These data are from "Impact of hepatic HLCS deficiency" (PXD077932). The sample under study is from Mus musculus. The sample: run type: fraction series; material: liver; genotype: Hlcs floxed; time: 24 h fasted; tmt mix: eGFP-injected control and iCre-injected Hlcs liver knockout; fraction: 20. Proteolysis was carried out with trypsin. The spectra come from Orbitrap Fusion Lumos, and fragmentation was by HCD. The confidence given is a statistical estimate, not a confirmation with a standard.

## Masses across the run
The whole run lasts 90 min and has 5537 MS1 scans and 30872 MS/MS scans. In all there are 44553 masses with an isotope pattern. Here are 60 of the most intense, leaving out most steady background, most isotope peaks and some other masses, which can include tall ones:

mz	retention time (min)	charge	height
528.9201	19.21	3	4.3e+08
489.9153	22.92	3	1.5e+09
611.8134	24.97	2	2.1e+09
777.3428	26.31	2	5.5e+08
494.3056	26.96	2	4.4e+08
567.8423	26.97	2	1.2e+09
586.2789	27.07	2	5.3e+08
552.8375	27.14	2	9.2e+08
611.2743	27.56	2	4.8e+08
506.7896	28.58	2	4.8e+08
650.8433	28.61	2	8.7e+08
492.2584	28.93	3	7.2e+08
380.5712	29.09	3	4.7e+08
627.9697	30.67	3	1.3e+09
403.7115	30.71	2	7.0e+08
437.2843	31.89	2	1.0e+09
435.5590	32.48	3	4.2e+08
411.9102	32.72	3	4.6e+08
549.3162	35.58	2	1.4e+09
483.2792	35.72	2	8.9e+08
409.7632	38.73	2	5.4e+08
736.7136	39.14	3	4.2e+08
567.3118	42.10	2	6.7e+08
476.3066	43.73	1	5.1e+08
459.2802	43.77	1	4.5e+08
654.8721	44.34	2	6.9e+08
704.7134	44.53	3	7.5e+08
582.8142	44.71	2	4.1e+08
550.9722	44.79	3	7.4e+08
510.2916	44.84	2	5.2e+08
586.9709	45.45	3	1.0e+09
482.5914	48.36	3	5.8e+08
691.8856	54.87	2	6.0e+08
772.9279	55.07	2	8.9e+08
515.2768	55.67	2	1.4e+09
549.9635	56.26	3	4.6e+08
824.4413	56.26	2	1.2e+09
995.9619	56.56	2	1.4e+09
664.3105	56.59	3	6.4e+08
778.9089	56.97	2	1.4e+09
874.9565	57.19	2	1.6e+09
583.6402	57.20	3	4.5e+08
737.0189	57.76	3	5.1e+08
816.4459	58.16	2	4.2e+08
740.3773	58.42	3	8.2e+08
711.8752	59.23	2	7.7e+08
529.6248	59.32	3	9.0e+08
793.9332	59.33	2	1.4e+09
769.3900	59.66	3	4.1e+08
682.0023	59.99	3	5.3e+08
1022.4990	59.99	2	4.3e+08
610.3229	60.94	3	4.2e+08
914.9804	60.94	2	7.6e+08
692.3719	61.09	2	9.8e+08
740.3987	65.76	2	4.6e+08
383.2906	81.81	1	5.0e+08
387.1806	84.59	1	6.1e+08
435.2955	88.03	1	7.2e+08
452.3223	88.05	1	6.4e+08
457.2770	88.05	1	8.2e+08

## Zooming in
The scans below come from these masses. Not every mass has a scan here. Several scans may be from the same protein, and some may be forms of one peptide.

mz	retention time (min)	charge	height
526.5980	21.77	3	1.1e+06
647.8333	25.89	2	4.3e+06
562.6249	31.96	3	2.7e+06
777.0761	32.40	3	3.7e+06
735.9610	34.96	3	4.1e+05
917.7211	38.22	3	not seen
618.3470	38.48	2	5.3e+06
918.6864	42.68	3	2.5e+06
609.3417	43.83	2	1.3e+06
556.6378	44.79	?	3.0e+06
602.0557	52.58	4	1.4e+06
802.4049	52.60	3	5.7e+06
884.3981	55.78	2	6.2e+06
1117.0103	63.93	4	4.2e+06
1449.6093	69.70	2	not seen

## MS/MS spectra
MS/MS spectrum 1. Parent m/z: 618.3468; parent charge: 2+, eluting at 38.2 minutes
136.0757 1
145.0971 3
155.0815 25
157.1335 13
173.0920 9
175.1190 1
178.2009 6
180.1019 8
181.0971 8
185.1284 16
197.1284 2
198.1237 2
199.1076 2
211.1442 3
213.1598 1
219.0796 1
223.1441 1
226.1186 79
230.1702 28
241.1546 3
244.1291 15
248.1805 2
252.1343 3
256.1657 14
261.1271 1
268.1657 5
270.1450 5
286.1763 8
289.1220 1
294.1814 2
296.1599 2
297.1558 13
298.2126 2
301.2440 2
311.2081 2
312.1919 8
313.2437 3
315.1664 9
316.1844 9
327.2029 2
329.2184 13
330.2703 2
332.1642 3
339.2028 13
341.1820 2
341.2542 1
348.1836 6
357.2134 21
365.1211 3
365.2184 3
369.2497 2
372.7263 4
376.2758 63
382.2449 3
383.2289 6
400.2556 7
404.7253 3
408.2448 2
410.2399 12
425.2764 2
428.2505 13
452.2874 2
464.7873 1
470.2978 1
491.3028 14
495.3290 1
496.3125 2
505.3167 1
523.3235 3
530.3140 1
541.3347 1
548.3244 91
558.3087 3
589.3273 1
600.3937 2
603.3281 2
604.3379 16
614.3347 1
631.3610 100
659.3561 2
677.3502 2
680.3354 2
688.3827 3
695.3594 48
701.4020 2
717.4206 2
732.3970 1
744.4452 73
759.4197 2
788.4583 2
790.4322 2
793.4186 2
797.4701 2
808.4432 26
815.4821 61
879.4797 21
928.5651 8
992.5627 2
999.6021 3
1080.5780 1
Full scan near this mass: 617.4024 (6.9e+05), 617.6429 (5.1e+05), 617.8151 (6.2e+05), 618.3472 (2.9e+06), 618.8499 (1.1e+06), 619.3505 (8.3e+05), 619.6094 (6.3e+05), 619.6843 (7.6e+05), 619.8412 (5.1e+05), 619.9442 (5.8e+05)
Candidate sequences:
1. ATALAIM(+15.99)GDK(+229.16) - high, 99%
From: Prolow-density lipoprotein receptor-related protein 1 (Lrp1, Q91ZX7)
Ion assignments:
376.2758  y1+
491.3028  y2+
548.3244  y3+
695.3594  y4+
808.4432  y5+
404.7253  y5++
879.4797  y6+
992.5627  y7+
173.0920  b2+
244.1291  b3+
357.2134  b4+
428.2505  b5+
541.3347  b6+
530.3140  y3-H2O+
631.3610  y4-CH4SO+
677.3502  y4-H2O+
744.4452  y5-CH4SO+
790.4322  y5-H2O+
372.7263  y5-CH4SO++
815.4821  y6-CH4SO+
928.5651  y7-CH4SO+
999.6021  y8-CH4SO+
155.0815  b2-H2O+
226.1186  b3-H2O+
339.2028  b4-H2O+
410.2399  b5-H2O+
523.3235  b6-H2O+
145.0971  a2+
329.2184  a4+
400.2556  a5+
157.1335  internal-AL-CO
185.1284  internal-AL
256.1657  internal-ALA
261.1271  internal-IM(+15.99)
268.1657  internal-TAL-H2O
286.1763  internal-TAL
298.2126  internal-LAI
332.1642  internal-AIM(+15.99)
369.2497  internal-ALAI
230.1702  cleaved tag

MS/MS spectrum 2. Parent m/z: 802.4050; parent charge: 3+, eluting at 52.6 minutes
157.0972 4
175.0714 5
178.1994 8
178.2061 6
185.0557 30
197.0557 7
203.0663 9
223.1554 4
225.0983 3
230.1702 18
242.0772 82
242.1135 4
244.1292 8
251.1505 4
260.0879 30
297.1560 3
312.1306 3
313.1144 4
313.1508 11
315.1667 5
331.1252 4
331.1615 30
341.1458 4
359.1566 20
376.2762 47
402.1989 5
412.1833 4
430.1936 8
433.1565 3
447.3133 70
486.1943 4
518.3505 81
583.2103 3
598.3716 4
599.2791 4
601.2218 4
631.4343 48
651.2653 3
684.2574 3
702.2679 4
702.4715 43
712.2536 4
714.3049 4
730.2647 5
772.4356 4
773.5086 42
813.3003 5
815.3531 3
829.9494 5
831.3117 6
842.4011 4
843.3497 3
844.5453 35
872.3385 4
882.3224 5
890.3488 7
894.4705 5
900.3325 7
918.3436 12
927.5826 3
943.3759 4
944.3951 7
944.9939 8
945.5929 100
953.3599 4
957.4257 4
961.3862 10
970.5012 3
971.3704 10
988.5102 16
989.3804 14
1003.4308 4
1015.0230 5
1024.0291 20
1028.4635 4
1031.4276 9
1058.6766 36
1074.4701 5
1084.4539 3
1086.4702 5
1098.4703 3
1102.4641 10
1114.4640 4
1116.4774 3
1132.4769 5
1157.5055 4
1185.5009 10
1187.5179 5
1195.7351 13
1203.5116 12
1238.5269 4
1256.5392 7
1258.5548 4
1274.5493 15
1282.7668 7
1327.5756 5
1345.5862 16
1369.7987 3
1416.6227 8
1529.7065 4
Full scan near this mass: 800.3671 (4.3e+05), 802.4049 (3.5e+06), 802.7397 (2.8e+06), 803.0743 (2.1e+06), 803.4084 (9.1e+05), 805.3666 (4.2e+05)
Candidate sequences:
1. DSGVASTEDSSSSHITAAALAAK(+229.16) - high, 99%
From: Gephyrin (Gphn, Q8BUV3)
Ion assignments:
376.2762  y1+
447.3133  y2+
518.3505  y3+
631.4343  y4+
702.4715  y5+
773.5086  y6+
844.5453  y7+
945.5929  y8+
1058.6766  y9+
1195.7351  y10+
598.3716  y10++
1282.7668  y11+
1369.7987  y12+
772.4356  y14++
829.9494  y15++
894.4705  y16++
944.9939  y17++
988.5102  y18++
1024.0291  y19++
203.0663  b2+
260.0879  b3+
359.1566  b4+
430.1936  b5+
927.5826  y8-H2O+
1015.0230  y19-H2O++
185.0557  b2-H2O+
242.0772  b3-H2O+
341.1458  b4-H2O+
412.1833  b5-H2O+
175.0714  a2+
331.1615  a4+
402.1989  a5+
157.0972  internal-GV
223.1554  internal-HI-CO
225.0983  internal-SH
244.1292  internal-SGV
251.1505  internal-HI
312.1306  internal-SSH
315.1667  internal-SGVA
433.1565  internal-STED
230.1702  cleaved tag

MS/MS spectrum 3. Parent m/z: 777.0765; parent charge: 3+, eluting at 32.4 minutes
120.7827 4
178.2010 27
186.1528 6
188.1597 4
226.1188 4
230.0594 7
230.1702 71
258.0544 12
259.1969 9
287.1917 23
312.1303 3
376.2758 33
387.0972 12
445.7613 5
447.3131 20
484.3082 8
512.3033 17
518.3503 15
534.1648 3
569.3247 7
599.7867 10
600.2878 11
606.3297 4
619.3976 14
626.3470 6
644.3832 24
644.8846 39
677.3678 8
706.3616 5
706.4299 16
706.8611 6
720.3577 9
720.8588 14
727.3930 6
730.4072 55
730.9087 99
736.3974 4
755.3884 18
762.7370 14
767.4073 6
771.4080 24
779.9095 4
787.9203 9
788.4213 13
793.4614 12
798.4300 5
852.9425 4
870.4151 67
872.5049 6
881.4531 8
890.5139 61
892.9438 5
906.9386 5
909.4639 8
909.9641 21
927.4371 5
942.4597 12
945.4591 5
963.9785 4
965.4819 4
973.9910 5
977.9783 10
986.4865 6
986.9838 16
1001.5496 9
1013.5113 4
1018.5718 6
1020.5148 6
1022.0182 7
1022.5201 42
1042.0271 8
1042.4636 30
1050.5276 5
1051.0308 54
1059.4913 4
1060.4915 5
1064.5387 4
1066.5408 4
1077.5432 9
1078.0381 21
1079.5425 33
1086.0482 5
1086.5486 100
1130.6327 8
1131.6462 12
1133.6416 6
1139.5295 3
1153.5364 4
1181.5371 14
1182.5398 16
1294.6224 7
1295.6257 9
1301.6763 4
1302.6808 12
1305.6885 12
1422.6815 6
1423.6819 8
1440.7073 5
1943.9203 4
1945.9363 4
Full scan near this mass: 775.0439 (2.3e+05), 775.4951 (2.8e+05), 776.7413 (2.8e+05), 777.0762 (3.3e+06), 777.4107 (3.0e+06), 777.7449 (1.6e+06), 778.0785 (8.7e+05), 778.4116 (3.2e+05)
Candidate sequences:
1. (+229.16)-GPQGGEDGDRLQPSSTAAK(+229.16) - high, 99%
From: Corrinoid adenosyltransferase MMAB (Mmab, Q9D273)
Ion assignments:
376.2758  y1+
447.3131  y2+
518.3503  y3+
619.3976  y4+
706.4299  y5+
793.4614  y6+
890.5139  y7+
445.7613  y7++
1018.5718  y8+
644.3832  y10++
730.4072  y12++
787.9203  y13++
909.4639  y16++
1022.0182  y18++
287.1917  b1+
512.3033  b3+
569.3247  b4+
626.3470  b5+
755.3884  b6+
870.4151  b7+
927.4371  b8+
1042.4636  b9+
599.7867  b10++
720.3577  b12++
872.5049  y7-H2O+
1001.5496  y8-NH3+
1013.5113  y18-NH3++
1181.5371  b10-NH3+
1294.6224  b11-NH3+
1422.6815  b12-NH3+
259.1969  a1+
484.3082  a3+
727.3930  a6+
771.4080  parent-NH3+++
230.1702  cleaved tag
600.2878  b10++ 13C
720.8588  b12++ 13C
788.4213  y13++ 13C
1182.5398  b10-NH3+ 13C
1295.6257  b11-NH3+ 13C
1423.6819  b12-NH3+ 13C

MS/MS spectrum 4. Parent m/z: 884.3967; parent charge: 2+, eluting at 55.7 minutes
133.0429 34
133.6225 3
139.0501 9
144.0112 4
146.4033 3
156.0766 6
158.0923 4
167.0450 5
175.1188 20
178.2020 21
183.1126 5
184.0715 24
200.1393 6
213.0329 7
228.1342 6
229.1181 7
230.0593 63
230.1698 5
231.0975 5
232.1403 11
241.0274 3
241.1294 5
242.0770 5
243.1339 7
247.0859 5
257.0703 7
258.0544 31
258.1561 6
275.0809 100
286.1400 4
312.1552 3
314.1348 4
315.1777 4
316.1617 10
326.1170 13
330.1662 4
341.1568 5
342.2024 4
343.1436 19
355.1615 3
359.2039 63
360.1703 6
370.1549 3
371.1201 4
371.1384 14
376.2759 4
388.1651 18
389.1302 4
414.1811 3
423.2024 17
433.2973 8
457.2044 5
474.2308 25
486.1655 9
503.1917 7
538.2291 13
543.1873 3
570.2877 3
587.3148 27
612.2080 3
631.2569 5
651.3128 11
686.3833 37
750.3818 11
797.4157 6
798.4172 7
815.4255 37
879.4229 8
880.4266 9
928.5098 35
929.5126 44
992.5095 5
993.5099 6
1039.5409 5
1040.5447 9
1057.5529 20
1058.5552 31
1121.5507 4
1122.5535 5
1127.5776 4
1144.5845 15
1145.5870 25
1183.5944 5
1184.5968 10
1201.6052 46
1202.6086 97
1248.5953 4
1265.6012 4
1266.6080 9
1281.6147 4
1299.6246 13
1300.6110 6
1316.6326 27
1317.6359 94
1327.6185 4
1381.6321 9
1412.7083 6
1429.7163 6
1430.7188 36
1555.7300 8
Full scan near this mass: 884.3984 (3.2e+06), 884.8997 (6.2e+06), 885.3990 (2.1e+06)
Candidate sequences:
1. C(+57.02)NLDGSELEVIDTM(+15.99)R - high, 99%
From: Prolow-density lipoprotein receptor-related protein 1 (Lrp1, Q91ZX7)
Ion assignments:
175.1188  y1+
423.2024  y3+
538.2291  y4+
651.3128  y5+
750.3818  y6+
879.4229  y7+
992.5095  y8+
1121.5507  y9+
1265.6012  y11+
275.0809  b2+
388.1651  b3+
503.1917  b4+
158.0923  y1-NH3+
258.1561  y2-CH4SO+
359.2039  y3-CH4SO+
474.2308  y4-CH4SO+
587.3148  y5-CH4SO+
686.3833  y6-CH4SO+
815.4255  y7-CH4SO+
928.5098  y8-CH4SO+
1057.5529  y9-CH4SO+
1144.5845  y10-CH4SO+
1201.6052  y11-CH4SO+
1316.6326  y12-CH4SO+
1429.7163  y13-CH4SO+
257.0703  b2-H2O+
258.0544  b2-NH3+
370.1549  b3-H2O+
371.1384  b3-NH3+
486.1655  b4-NH3+
543.1873  b5-NH3+
133.0429  a1+
247.0859  a2+
360.1703  a3+
286.1400  internal-LDG
312.1552  internal-SEL-H2O
330.1662  internal-SEL
342.2024  internal-LEV
389.1302  internal-DGSE

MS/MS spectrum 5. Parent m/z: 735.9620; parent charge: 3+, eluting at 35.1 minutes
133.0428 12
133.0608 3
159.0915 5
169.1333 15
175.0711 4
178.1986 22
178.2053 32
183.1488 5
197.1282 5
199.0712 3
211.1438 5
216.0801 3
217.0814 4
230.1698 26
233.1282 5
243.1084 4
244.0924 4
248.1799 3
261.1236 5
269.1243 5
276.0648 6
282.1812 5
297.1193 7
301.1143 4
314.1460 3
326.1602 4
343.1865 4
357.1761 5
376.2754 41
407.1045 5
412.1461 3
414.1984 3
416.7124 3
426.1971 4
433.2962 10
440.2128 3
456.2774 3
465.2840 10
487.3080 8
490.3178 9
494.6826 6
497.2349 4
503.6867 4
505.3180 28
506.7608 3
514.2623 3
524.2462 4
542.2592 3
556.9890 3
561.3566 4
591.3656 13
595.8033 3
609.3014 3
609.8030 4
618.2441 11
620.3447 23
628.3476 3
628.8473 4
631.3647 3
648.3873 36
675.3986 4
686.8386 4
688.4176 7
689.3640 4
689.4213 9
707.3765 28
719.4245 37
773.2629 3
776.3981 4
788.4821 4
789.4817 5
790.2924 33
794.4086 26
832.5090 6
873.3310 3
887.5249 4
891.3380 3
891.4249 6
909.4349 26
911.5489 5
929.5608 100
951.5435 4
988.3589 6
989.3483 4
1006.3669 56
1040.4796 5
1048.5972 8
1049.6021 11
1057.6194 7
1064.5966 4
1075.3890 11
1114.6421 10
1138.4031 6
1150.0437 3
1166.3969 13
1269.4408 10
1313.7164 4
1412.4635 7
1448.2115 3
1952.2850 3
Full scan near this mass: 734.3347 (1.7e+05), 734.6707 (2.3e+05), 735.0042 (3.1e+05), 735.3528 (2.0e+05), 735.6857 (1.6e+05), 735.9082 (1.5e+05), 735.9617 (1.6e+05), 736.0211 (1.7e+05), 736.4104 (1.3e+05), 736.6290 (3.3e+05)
Candidate sequences:
1. WRC(+57.02)DGDTDC(+57.02)MDSSDEK(+229.16) - high, 99%
From: Prolow-density lipoprotein receptor-related protein 1 (Lrp1, Q91ZX7)
Ion assignments:
376.2754  y1+
505.3180  y2+
620.3447  y3+
707.3765  y4+
794.4086  y5+
909.4349  y6+
1040.4796  y7+
343.1865  b2+
618.2441  b4+
790.2924  b6+
891.3380  b7+
1006.3669  b8+
503.6867  b8++
1166.3969  b9+
1412.4635  b11+
487.3080  y2-H2O+
689.3640  y4-H2O+
776.3981  y5-H2O+
891.4249  y6-H2O+
326.1602  b2-NH3+
243.1084  b3-H2O++
301.1143  b4-NH3++
773.2629  b6-NH3+
873.3310  b7-H2O+
988.3589  b8-H2O+
989.3483  b8-NH3+
494.6826  b8-H2O++
1138.4031  a9+
407.1045  internal-DC(+57.02)M
133.0428  immonium C(cam)
159.0915  immonium W
230.1698  cleaved tag

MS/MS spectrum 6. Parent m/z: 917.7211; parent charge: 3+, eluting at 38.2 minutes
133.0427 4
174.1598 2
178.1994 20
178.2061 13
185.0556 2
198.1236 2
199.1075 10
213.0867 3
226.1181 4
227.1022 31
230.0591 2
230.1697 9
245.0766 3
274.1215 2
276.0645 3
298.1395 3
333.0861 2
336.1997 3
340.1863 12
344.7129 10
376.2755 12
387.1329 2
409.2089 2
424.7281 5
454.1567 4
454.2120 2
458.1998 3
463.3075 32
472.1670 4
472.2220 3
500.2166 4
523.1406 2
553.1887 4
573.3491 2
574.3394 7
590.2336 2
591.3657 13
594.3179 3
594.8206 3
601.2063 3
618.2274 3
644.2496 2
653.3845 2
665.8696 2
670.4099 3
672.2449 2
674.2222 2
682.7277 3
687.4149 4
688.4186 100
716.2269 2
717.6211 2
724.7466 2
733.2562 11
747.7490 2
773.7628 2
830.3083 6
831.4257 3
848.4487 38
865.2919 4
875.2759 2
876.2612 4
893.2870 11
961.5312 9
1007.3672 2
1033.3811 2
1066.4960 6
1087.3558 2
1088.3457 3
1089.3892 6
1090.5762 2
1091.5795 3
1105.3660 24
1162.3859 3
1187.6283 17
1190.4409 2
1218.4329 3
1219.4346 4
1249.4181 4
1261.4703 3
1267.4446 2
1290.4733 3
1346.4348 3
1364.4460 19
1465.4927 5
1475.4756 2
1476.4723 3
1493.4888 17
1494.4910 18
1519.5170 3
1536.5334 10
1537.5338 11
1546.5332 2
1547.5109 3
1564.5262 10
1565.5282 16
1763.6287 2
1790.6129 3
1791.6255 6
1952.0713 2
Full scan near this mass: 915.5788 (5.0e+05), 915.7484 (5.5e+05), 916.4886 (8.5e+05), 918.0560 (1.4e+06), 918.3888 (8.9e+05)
Candidate sequences:
1. C(+57.02)DGERDC(+57.02)PDGSDEAPEIC(+57.02)PQSK(+229.16) - high, 99%
From: Prolow-density lipoprotein receptor-related protein 1 (Lrp1, Q91ZX7)
Ion assignments:
376.2755  y1+
463.3075  y2+
591.3657  y3+
688.4186  y4+
344.7129  y4++
848.4487  y5+
424.7281  y5++
961.5312  y6+
1090.5762  y7+
1187.6283  y8+
594.3179  y8++
276.0645  b2+
333.0861  b3+
618.2274  b5+
733.2562  b6+
893.2870  b7+
1105.3660  b9+
553.1887  b9++
1162.3859  b10+
1249.4181  b11+
1364.4460  b12+
682.7277  b12++
1493.4888  b13+
1564.5262  b14+
1790.6129  b16+
573.3491  y3-H2O+
574.3394  y3-NH3+
670.4099  y4-H2O+
336.1997  y4-NH3++
831.4257  y5-NH3+
601.2063  b5-NH3+
716.2269  b6-NH3+
875.2759  b7-H2O+
876.2612  b7-NH3+
1087.3558  b9-H2O+
1088.3457  b9-NH3+
1346.4348  b12-H2O+
1475.4756  b13-H2O+
1476.4723  b13-NH3+
1547.5109  b14-NH3+
773.7628  b14-H2O++
133.0427  a1+
590.2336  a5+
865.2919  a7+
1465.4927  a13+
1536.5334  a14+
198.1236  internal-PQ-CO
199.1075  internal-PE-CO
213.0867  internal-PD
226.1181  internal-PQ
227.1022  internal-PE
245.0766  internal-DE
274.1215  internal-IC(+57.02)
298.1395  internal-EAP
340.1863  internal-PEI
458.1998  internal-DGER
472.1670  internal-PDGSD
500.2166  internal-PEIC(+57.02)
230.1697  cleaved tag
594.8206  y8++ 13C
1091.5795  y7+ 13C
1494.4910  b13+ 13C
1537.5338  a14+ 13C
1565.5282  b14+ 13C
1791.6255  b16+ 13C

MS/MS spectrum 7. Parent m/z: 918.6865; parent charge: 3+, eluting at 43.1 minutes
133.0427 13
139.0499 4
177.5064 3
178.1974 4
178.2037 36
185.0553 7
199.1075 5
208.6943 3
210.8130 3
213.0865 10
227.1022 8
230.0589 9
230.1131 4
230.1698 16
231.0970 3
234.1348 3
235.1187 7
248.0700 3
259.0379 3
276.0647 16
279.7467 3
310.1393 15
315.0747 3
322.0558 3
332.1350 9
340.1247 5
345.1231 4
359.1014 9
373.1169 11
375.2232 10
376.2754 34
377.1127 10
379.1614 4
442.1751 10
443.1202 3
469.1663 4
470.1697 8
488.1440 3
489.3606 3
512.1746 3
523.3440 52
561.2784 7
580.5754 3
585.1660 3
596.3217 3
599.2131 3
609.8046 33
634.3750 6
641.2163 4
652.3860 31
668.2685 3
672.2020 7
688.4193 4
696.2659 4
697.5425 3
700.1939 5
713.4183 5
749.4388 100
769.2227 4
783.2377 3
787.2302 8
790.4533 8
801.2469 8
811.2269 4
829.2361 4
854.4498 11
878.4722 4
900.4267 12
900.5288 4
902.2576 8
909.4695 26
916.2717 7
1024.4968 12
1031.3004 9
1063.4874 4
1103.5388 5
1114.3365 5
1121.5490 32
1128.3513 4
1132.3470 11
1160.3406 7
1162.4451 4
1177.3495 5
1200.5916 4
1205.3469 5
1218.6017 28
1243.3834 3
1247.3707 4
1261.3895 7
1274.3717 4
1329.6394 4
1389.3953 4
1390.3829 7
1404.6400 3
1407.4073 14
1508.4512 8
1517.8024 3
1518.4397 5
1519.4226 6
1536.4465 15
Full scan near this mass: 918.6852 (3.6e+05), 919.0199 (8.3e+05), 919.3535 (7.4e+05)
Candidate sequences:
1. C(+57.02)DTEDDC(+57.02)GDHSDEPPDC(+57.02)PEFK(+229.16) - high, 99%
From: Prolow-density lipoprotein receptor-related protein 1 (Lrp1, Q91ZX7)
Ion assignments:
376.2754  y1+
523.3440  y2+
652.3860  y3+
749.4388  y4+
375.2232  y4++
909.4695  y5+
1024.4968  y6+
1121.5490  y7+
561.2784  y7++
1218.6017  y8+
609.8046  y8++
276.0647  b2+
377.1127  b3+
1205.3469  b10+
1407.4073  b12+
1536.4465  b13+
634.3750  y3-H2O+
1103.5388  y7-H2O+
1200.5916  y8-H2O+
1329.6394  y9-H2O+
359.1014  b3-H2O+
488.1440  b4-H2O+
1274.3717  b11-H2O+
1389.3953  b12-H2O+
1518.4397  b13-H2O+
133.0427  a1+
248.0700  a2+
1177.3495  a10+
1508.4512  a13+
199.1075  internal-EP-CO
213.0865  internal-PD
227.1022  internal-EP
231.0970  internal-TE
310.1393  internal-PPD
340.1247  internal-DHS
373.1169  internal-PDC(+57.02)
469.1663  internal-HSDE
470.1697  internal-PPDC(+57.02)
599.2131  internal-PDC(+57.02)PE
696.2659  internal-PPDC(+57.02)PE
230.1698  cleaved tag

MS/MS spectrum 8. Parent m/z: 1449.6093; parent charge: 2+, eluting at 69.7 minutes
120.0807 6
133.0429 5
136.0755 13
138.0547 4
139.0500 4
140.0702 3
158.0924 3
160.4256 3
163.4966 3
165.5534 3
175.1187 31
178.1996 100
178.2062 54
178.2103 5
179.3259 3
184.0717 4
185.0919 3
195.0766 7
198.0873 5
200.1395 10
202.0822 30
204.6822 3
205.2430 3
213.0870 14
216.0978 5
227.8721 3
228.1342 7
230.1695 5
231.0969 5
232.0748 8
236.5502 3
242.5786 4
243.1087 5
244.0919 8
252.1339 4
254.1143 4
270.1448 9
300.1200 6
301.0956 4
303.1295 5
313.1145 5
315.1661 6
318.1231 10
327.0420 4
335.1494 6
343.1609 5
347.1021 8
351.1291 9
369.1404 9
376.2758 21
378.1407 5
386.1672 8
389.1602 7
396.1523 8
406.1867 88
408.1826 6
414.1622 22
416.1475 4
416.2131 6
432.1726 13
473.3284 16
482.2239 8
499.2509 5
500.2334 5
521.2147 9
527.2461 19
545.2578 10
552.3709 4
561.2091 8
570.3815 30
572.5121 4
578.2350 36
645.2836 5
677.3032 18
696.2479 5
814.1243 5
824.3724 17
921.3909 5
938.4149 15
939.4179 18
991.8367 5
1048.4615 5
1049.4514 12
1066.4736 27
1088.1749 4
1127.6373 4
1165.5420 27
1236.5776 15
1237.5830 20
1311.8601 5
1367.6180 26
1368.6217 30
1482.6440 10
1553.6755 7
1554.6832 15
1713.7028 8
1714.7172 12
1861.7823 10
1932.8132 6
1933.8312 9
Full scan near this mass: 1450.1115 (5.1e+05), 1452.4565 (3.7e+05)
Candidate sequences:
1. ETSNIYDGSAFC(+57.02)ADMAVQNFVGDAC(+57.02)R - high, 99%
From: Urocanate hydratase (Uroc1, Q8VC12)
Ion assignments:
175.1187  y1+
335.1494  y2+
406.1867  y3+
521.2147  y4+
578.2350  y5+
677.3032  y6+
824.3724  y7+
938.4149  y8+
1066.4736  y9+
1165.5420  y10+
1236.5776  y11+
1367.6180  y12+
1482.6440  y13+
1553.6755  y14+
1713.7028  y15+
231.0969  b2+
432.1726  b4+
545.2578  b5+
158.0924  y1-NH3+
318.1231  y2-NH3+
389.1602  y3-NH3+
561.2091  y5-NH3+
921.3909  y8-NH3+
1048.4615  y9-H2O+
1049.4514  y9-NH3+
213.0870  b2-H2O+
300.1200  b3-H2O+
414.1622  b4-H2O+
527.2461  b5-H2O+
184.0717  internal-SN-H2O
198.0873  internal-GSA-H2O
200.1395  internal-NI-CO
202.0822  internal-SN
216.0978  internal-GSA
228.1342  internal-NI
232.0748  internal-C(+57.02)A
243.1087  internal-QN
244.0919  internal-GDA
303.1295  internal-TSN
315.1661  internal-SNI
343.1609  internal-VGDA
347.1021  internal-C(+57.02)AD
416.2131  internal-TSNI
120.0807  immonium F
133.0429  immonium C(cam)
136.0755  immonium Y
939.4179  y8+ 13C
1237.5830  y11+ 13C
1368.6217  y12+ 13C
1714.7172  y15+ 13C

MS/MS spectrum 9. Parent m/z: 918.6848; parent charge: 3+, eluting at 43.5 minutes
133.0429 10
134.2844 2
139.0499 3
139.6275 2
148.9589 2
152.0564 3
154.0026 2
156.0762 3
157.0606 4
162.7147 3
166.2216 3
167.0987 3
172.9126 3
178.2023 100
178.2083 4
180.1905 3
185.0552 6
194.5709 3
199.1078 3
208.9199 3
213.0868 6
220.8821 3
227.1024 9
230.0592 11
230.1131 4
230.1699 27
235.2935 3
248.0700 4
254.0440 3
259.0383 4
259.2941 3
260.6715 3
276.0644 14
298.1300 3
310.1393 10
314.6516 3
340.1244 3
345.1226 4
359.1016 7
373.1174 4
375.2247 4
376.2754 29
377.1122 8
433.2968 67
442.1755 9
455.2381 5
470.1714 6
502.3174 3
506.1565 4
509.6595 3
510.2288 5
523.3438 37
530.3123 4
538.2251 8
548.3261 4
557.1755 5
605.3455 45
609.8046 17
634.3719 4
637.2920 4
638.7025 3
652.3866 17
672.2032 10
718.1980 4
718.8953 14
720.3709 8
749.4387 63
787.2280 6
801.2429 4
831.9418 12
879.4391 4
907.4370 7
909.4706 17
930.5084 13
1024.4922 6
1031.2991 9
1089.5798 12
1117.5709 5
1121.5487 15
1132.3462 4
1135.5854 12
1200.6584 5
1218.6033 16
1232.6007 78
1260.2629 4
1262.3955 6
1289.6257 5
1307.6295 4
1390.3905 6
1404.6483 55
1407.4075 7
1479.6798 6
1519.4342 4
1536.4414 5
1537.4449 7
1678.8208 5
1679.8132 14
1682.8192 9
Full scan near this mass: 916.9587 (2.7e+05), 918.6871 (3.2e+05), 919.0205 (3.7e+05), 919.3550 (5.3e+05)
The same precursor as scan 7 and at about the same time. Shared peaks include that scan's y3+, y4+, y4++, y5+, y6+, y7+, y8+ and y8++.
Candidate sequences:
1. C(+57.02)DTEDDC(+57.02)GDHSDEPPDC(+57.02)PEFK(+229.16) - high, 99%
From: Prolow-density lipoprotein receptor-related protein 1 (Lrp1, Q91ZX7)
Ion assignments:
376.2754  y1+
523.3438  y2+
652.3866  y3+
749.4387  y4+
375.2247  y4++
909.4706  y5+
455.2381  y5++
1024.4922  y6+
1121.5487  y7+
1218.6033  y8+
609.8046  y8++
276.0644  b2+
377.1122  b3+
506.1565  b4+
1407.4075  b12+
1536.4414  b13+
634.3719  y3-H2O+
359.1016  b3-H2O+
718.1980  b6-H2O+
133.0429  a1+
248.0700  a2+
310.1393  internal-PPD
340.1244  internal-DHS
373.1174  internal-PDC(+57.02)
470.1714  internal-PPDC(+57.02)
230.1699  cleaved tag
1537.4449  b13+ 13C

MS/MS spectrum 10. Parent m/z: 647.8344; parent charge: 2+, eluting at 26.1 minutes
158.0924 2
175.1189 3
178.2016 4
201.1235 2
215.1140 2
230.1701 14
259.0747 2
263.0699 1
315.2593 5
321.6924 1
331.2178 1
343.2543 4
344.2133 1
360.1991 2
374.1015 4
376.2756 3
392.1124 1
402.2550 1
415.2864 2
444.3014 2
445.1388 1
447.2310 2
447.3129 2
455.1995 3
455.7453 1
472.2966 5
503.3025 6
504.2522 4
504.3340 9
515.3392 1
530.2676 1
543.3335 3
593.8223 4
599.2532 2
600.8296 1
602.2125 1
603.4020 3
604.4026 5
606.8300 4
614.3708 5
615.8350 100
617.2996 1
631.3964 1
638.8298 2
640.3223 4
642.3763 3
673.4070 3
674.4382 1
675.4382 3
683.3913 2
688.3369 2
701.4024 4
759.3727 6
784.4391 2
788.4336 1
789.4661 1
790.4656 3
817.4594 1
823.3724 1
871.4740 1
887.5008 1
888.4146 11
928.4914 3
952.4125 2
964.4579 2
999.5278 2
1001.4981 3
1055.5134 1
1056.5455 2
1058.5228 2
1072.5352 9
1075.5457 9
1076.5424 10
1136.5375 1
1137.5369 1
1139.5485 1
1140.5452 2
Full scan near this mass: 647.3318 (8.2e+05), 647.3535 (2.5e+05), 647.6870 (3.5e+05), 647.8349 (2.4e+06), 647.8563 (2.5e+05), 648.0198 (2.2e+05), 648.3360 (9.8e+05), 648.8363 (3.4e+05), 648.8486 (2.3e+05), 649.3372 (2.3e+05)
Candidate sequences:
1. (+229.16)-IEAASM(+15.99)SGAGR - fairly high, 90%
From: Prolow-density lipoprotein receptor-related protein 1 (Lrp1, Q91ZX7)
Ion assignments:
175.1189  y1+
360.1991  y4+
447.2310  y5+
823.3724  y9+
952.4125  y10+
343.2543  b1+
472.2966  b2+
543.3335  b3+
614.3708  b4+
701.4024  b5+
158.0924  y1-NH3+
215.1140  y2-NH3+
530.2676  y6-CH4SO+
617.2996  y7-CH4SO+
688.3369  y8-CH4SO+
759.3727  y9-CH4SO+
888.4146  y10-CH4SO+
683.3913  b5-H2O+
784.4391  b6-CH4SO+
871.4740  b7-CH4SO+
928.4914  b8-CH4SO+
999.5278  b9-CH4SO+
1056.5455  b10-CH4SO+
315.2593  a1+
444.3014  a2+
515.3392  a3+
673.4070  a5+
615.8350  parent-CH4SO++
638.8298  parent-H2O++
230.1701  cleaved tag

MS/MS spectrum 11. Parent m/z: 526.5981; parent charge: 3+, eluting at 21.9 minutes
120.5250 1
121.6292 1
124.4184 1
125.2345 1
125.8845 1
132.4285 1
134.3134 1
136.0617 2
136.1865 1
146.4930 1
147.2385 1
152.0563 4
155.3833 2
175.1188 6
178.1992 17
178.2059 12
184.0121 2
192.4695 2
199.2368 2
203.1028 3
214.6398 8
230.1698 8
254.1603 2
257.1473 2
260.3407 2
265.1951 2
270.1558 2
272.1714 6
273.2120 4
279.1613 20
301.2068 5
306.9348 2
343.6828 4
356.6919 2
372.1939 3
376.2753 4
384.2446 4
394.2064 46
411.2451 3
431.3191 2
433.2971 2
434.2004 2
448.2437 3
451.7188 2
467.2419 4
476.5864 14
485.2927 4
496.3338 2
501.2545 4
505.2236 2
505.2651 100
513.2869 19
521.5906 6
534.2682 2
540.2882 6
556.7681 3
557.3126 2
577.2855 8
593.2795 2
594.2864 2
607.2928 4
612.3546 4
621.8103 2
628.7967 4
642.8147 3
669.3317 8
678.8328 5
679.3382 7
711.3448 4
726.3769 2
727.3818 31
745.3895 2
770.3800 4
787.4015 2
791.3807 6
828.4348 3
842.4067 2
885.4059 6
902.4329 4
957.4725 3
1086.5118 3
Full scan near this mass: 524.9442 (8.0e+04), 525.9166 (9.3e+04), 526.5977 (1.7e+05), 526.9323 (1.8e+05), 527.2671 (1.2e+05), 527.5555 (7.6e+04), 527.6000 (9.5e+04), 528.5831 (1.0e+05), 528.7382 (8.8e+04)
Candidate sequences:
1. (+229.16)-AM(+15.99)EVDTEERPR - high, 99%
From: Nucleolar protein 16 (Nop16, Q9CPT5)
Ion assignments:
175.1188  y1+
272.1714  y2+
214.6398  y3++
557.3126  y4+
279.1613  y4++
343.6828  y5++
787.4015  y6+
394.2064  y6++
902.4329  y7+
451.7188  y7++
501.2545  y8++
301.2068  b1+
448.2437  b2+
577.2855  b3+
791.3807  b5+
254.1603  y2-H2O+
411.2451  y3-NH3+
540.2882  y4-NH3+
270.1558  y4-H2O++
669.3317  y5-NH3+
770.3800  y6-NH3+
885.4059  y7-NH3+
556.7681  y9-H2O++
384.2446  b2-CH4SO+
513.2869  b3-CH4SO+
612.3546  b4-CH4SO+
727.3818  b5-CH4SO+
828.4348  b6-CH4SO+
957.4725  b7-CH4SO+
1086.5118  b8-CH4SO+
273.2120  a1+
505.2651  parent-CH4SO+++
230.1698  cleaved tag

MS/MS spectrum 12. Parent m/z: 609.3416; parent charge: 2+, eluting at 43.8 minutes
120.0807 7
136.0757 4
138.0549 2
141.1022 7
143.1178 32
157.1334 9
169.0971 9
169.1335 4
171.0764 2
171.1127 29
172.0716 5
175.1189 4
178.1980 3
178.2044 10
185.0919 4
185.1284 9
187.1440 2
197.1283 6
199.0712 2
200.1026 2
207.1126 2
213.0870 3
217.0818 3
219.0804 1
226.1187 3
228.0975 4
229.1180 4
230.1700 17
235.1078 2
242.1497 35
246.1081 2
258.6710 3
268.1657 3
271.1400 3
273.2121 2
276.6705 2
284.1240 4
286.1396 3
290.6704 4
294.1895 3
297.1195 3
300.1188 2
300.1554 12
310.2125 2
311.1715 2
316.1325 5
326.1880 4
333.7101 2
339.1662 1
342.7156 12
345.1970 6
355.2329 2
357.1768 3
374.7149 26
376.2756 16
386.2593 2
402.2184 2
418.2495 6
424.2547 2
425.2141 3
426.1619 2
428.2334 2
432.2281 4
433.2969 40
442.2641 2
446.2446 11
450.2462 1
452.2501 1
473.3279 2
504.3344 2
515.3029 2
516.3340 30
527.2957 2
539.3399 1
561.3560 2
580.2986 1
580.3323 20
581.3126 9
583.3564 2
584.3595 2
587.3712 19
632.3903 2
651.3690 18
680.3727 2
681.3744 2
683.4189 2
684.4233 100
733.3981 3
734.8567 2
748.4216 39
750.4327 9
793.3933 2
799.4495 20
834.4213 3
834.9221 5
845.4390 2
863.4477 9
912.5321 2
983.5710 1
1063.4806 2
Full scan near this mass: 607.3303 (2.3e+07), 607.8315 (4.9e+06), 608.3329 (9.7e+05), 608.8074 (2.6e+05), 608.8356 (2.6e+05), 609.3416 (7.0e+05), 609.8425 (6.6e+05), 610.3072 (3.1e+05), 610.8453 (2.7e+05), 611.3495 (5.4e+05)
Candidate sequences:
1. GIALDPAM(+15.99)GK(+229.16) - high, 99%
From: Prolow-density lipoprotein receptor-related protein 1 (Lrp1, Q91ZX7)
Ion assignments:
376.2756  y1+
433.2969  y2+
580.3323  y3+
651.3690  y4+
748.4216  y5+
374.7149  y5++
863.4477  y6+
432.2281  y6++
171.1127  b2+
242.1497  b3+
355.2329  b4+
516.3340  y3-CH4SO+
587.3712  y4-CH4SO+
684.4233  y5-CH4SO+
342.7156  y5-CH4SO++
799.4495  y6-CH4SO+
845.4390  y6-H2O+
912.5321  y7-CH4SO+
983.5710  y8-CH4SO+
452.2501  b5-H2O+
143.1178  a2+
284.1240  internal-DPA
300.1554  internal-ALD
316.1325  internal-PAM(+15.99)
230.1700  cleaved tag

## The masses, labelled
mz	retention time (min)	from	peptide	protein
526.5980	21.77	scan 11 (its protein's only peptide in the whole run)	(+229.16)-AM(+15.99)EVDTEERPR	Nop16 (rests on one peptide)
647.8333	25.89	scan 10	(+229.16)-IEAASM(+15.99)SGAGR	Lrp1
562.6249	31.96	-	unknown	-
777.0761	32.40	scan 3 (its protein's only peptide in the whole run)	(+229.16)-GPQGGEDGDRLQPSSTAAK(+229.16)	Mmab (rests on one peptide)
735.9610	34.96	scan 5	WRC(+57.02)DGDTDC(+57.02)MDSSDEK(+229.16)	Lrp1
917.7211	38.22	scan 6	C(+57.02)DGERDC(+57.02)PDGSDEAPEIC(+57.02)PQSK(+229.16)	Lrp1
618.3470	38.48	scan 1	ATALAIM(+15.99)GDK(+229.16)	Lrp1
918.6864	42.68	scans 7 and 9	C(+57.02)DTEDDC(+57.02)GDHSDEPPDC(+57.02)PEFK(+229.16)	Lrp1
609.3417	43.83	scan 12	GIALDPAM(+15.99)GK(+229.16)	Lrp1
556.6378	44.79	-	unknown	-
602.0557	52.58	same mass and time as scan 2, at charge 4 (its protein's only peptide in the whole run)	DSGVASTEDSSSSHITAAALAAK(+229.16)	Gphn (rests on one peptide)
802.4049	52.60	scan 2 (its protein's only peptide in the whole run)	DSGVASTEDSSSSHITAAALAAK(+229.16)	Gphn (rests on one peptide)
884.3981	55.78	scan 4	C(+57.02)NLDGSELEVIDTM(+15.99)R	Lrp1
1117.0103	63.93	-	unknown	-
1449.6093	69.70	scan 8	ETSNIYDGSAFC(+57.02)ADMAVQNFVGDAC(+57.02)R	Uroc1

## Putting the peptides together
- Scans 1, 4, 5, 6, 7, 9, 10 and 12: 7 peptides of Prolow-density lipoprotein receptor-related protein 1 (Lrp1, Q91ZX7). These scans cover residues 48-69, 328-337, 1081-1096, 1414-1424, 1770-1784, 1790-1799 and 3354-3374 of its 4545 residues.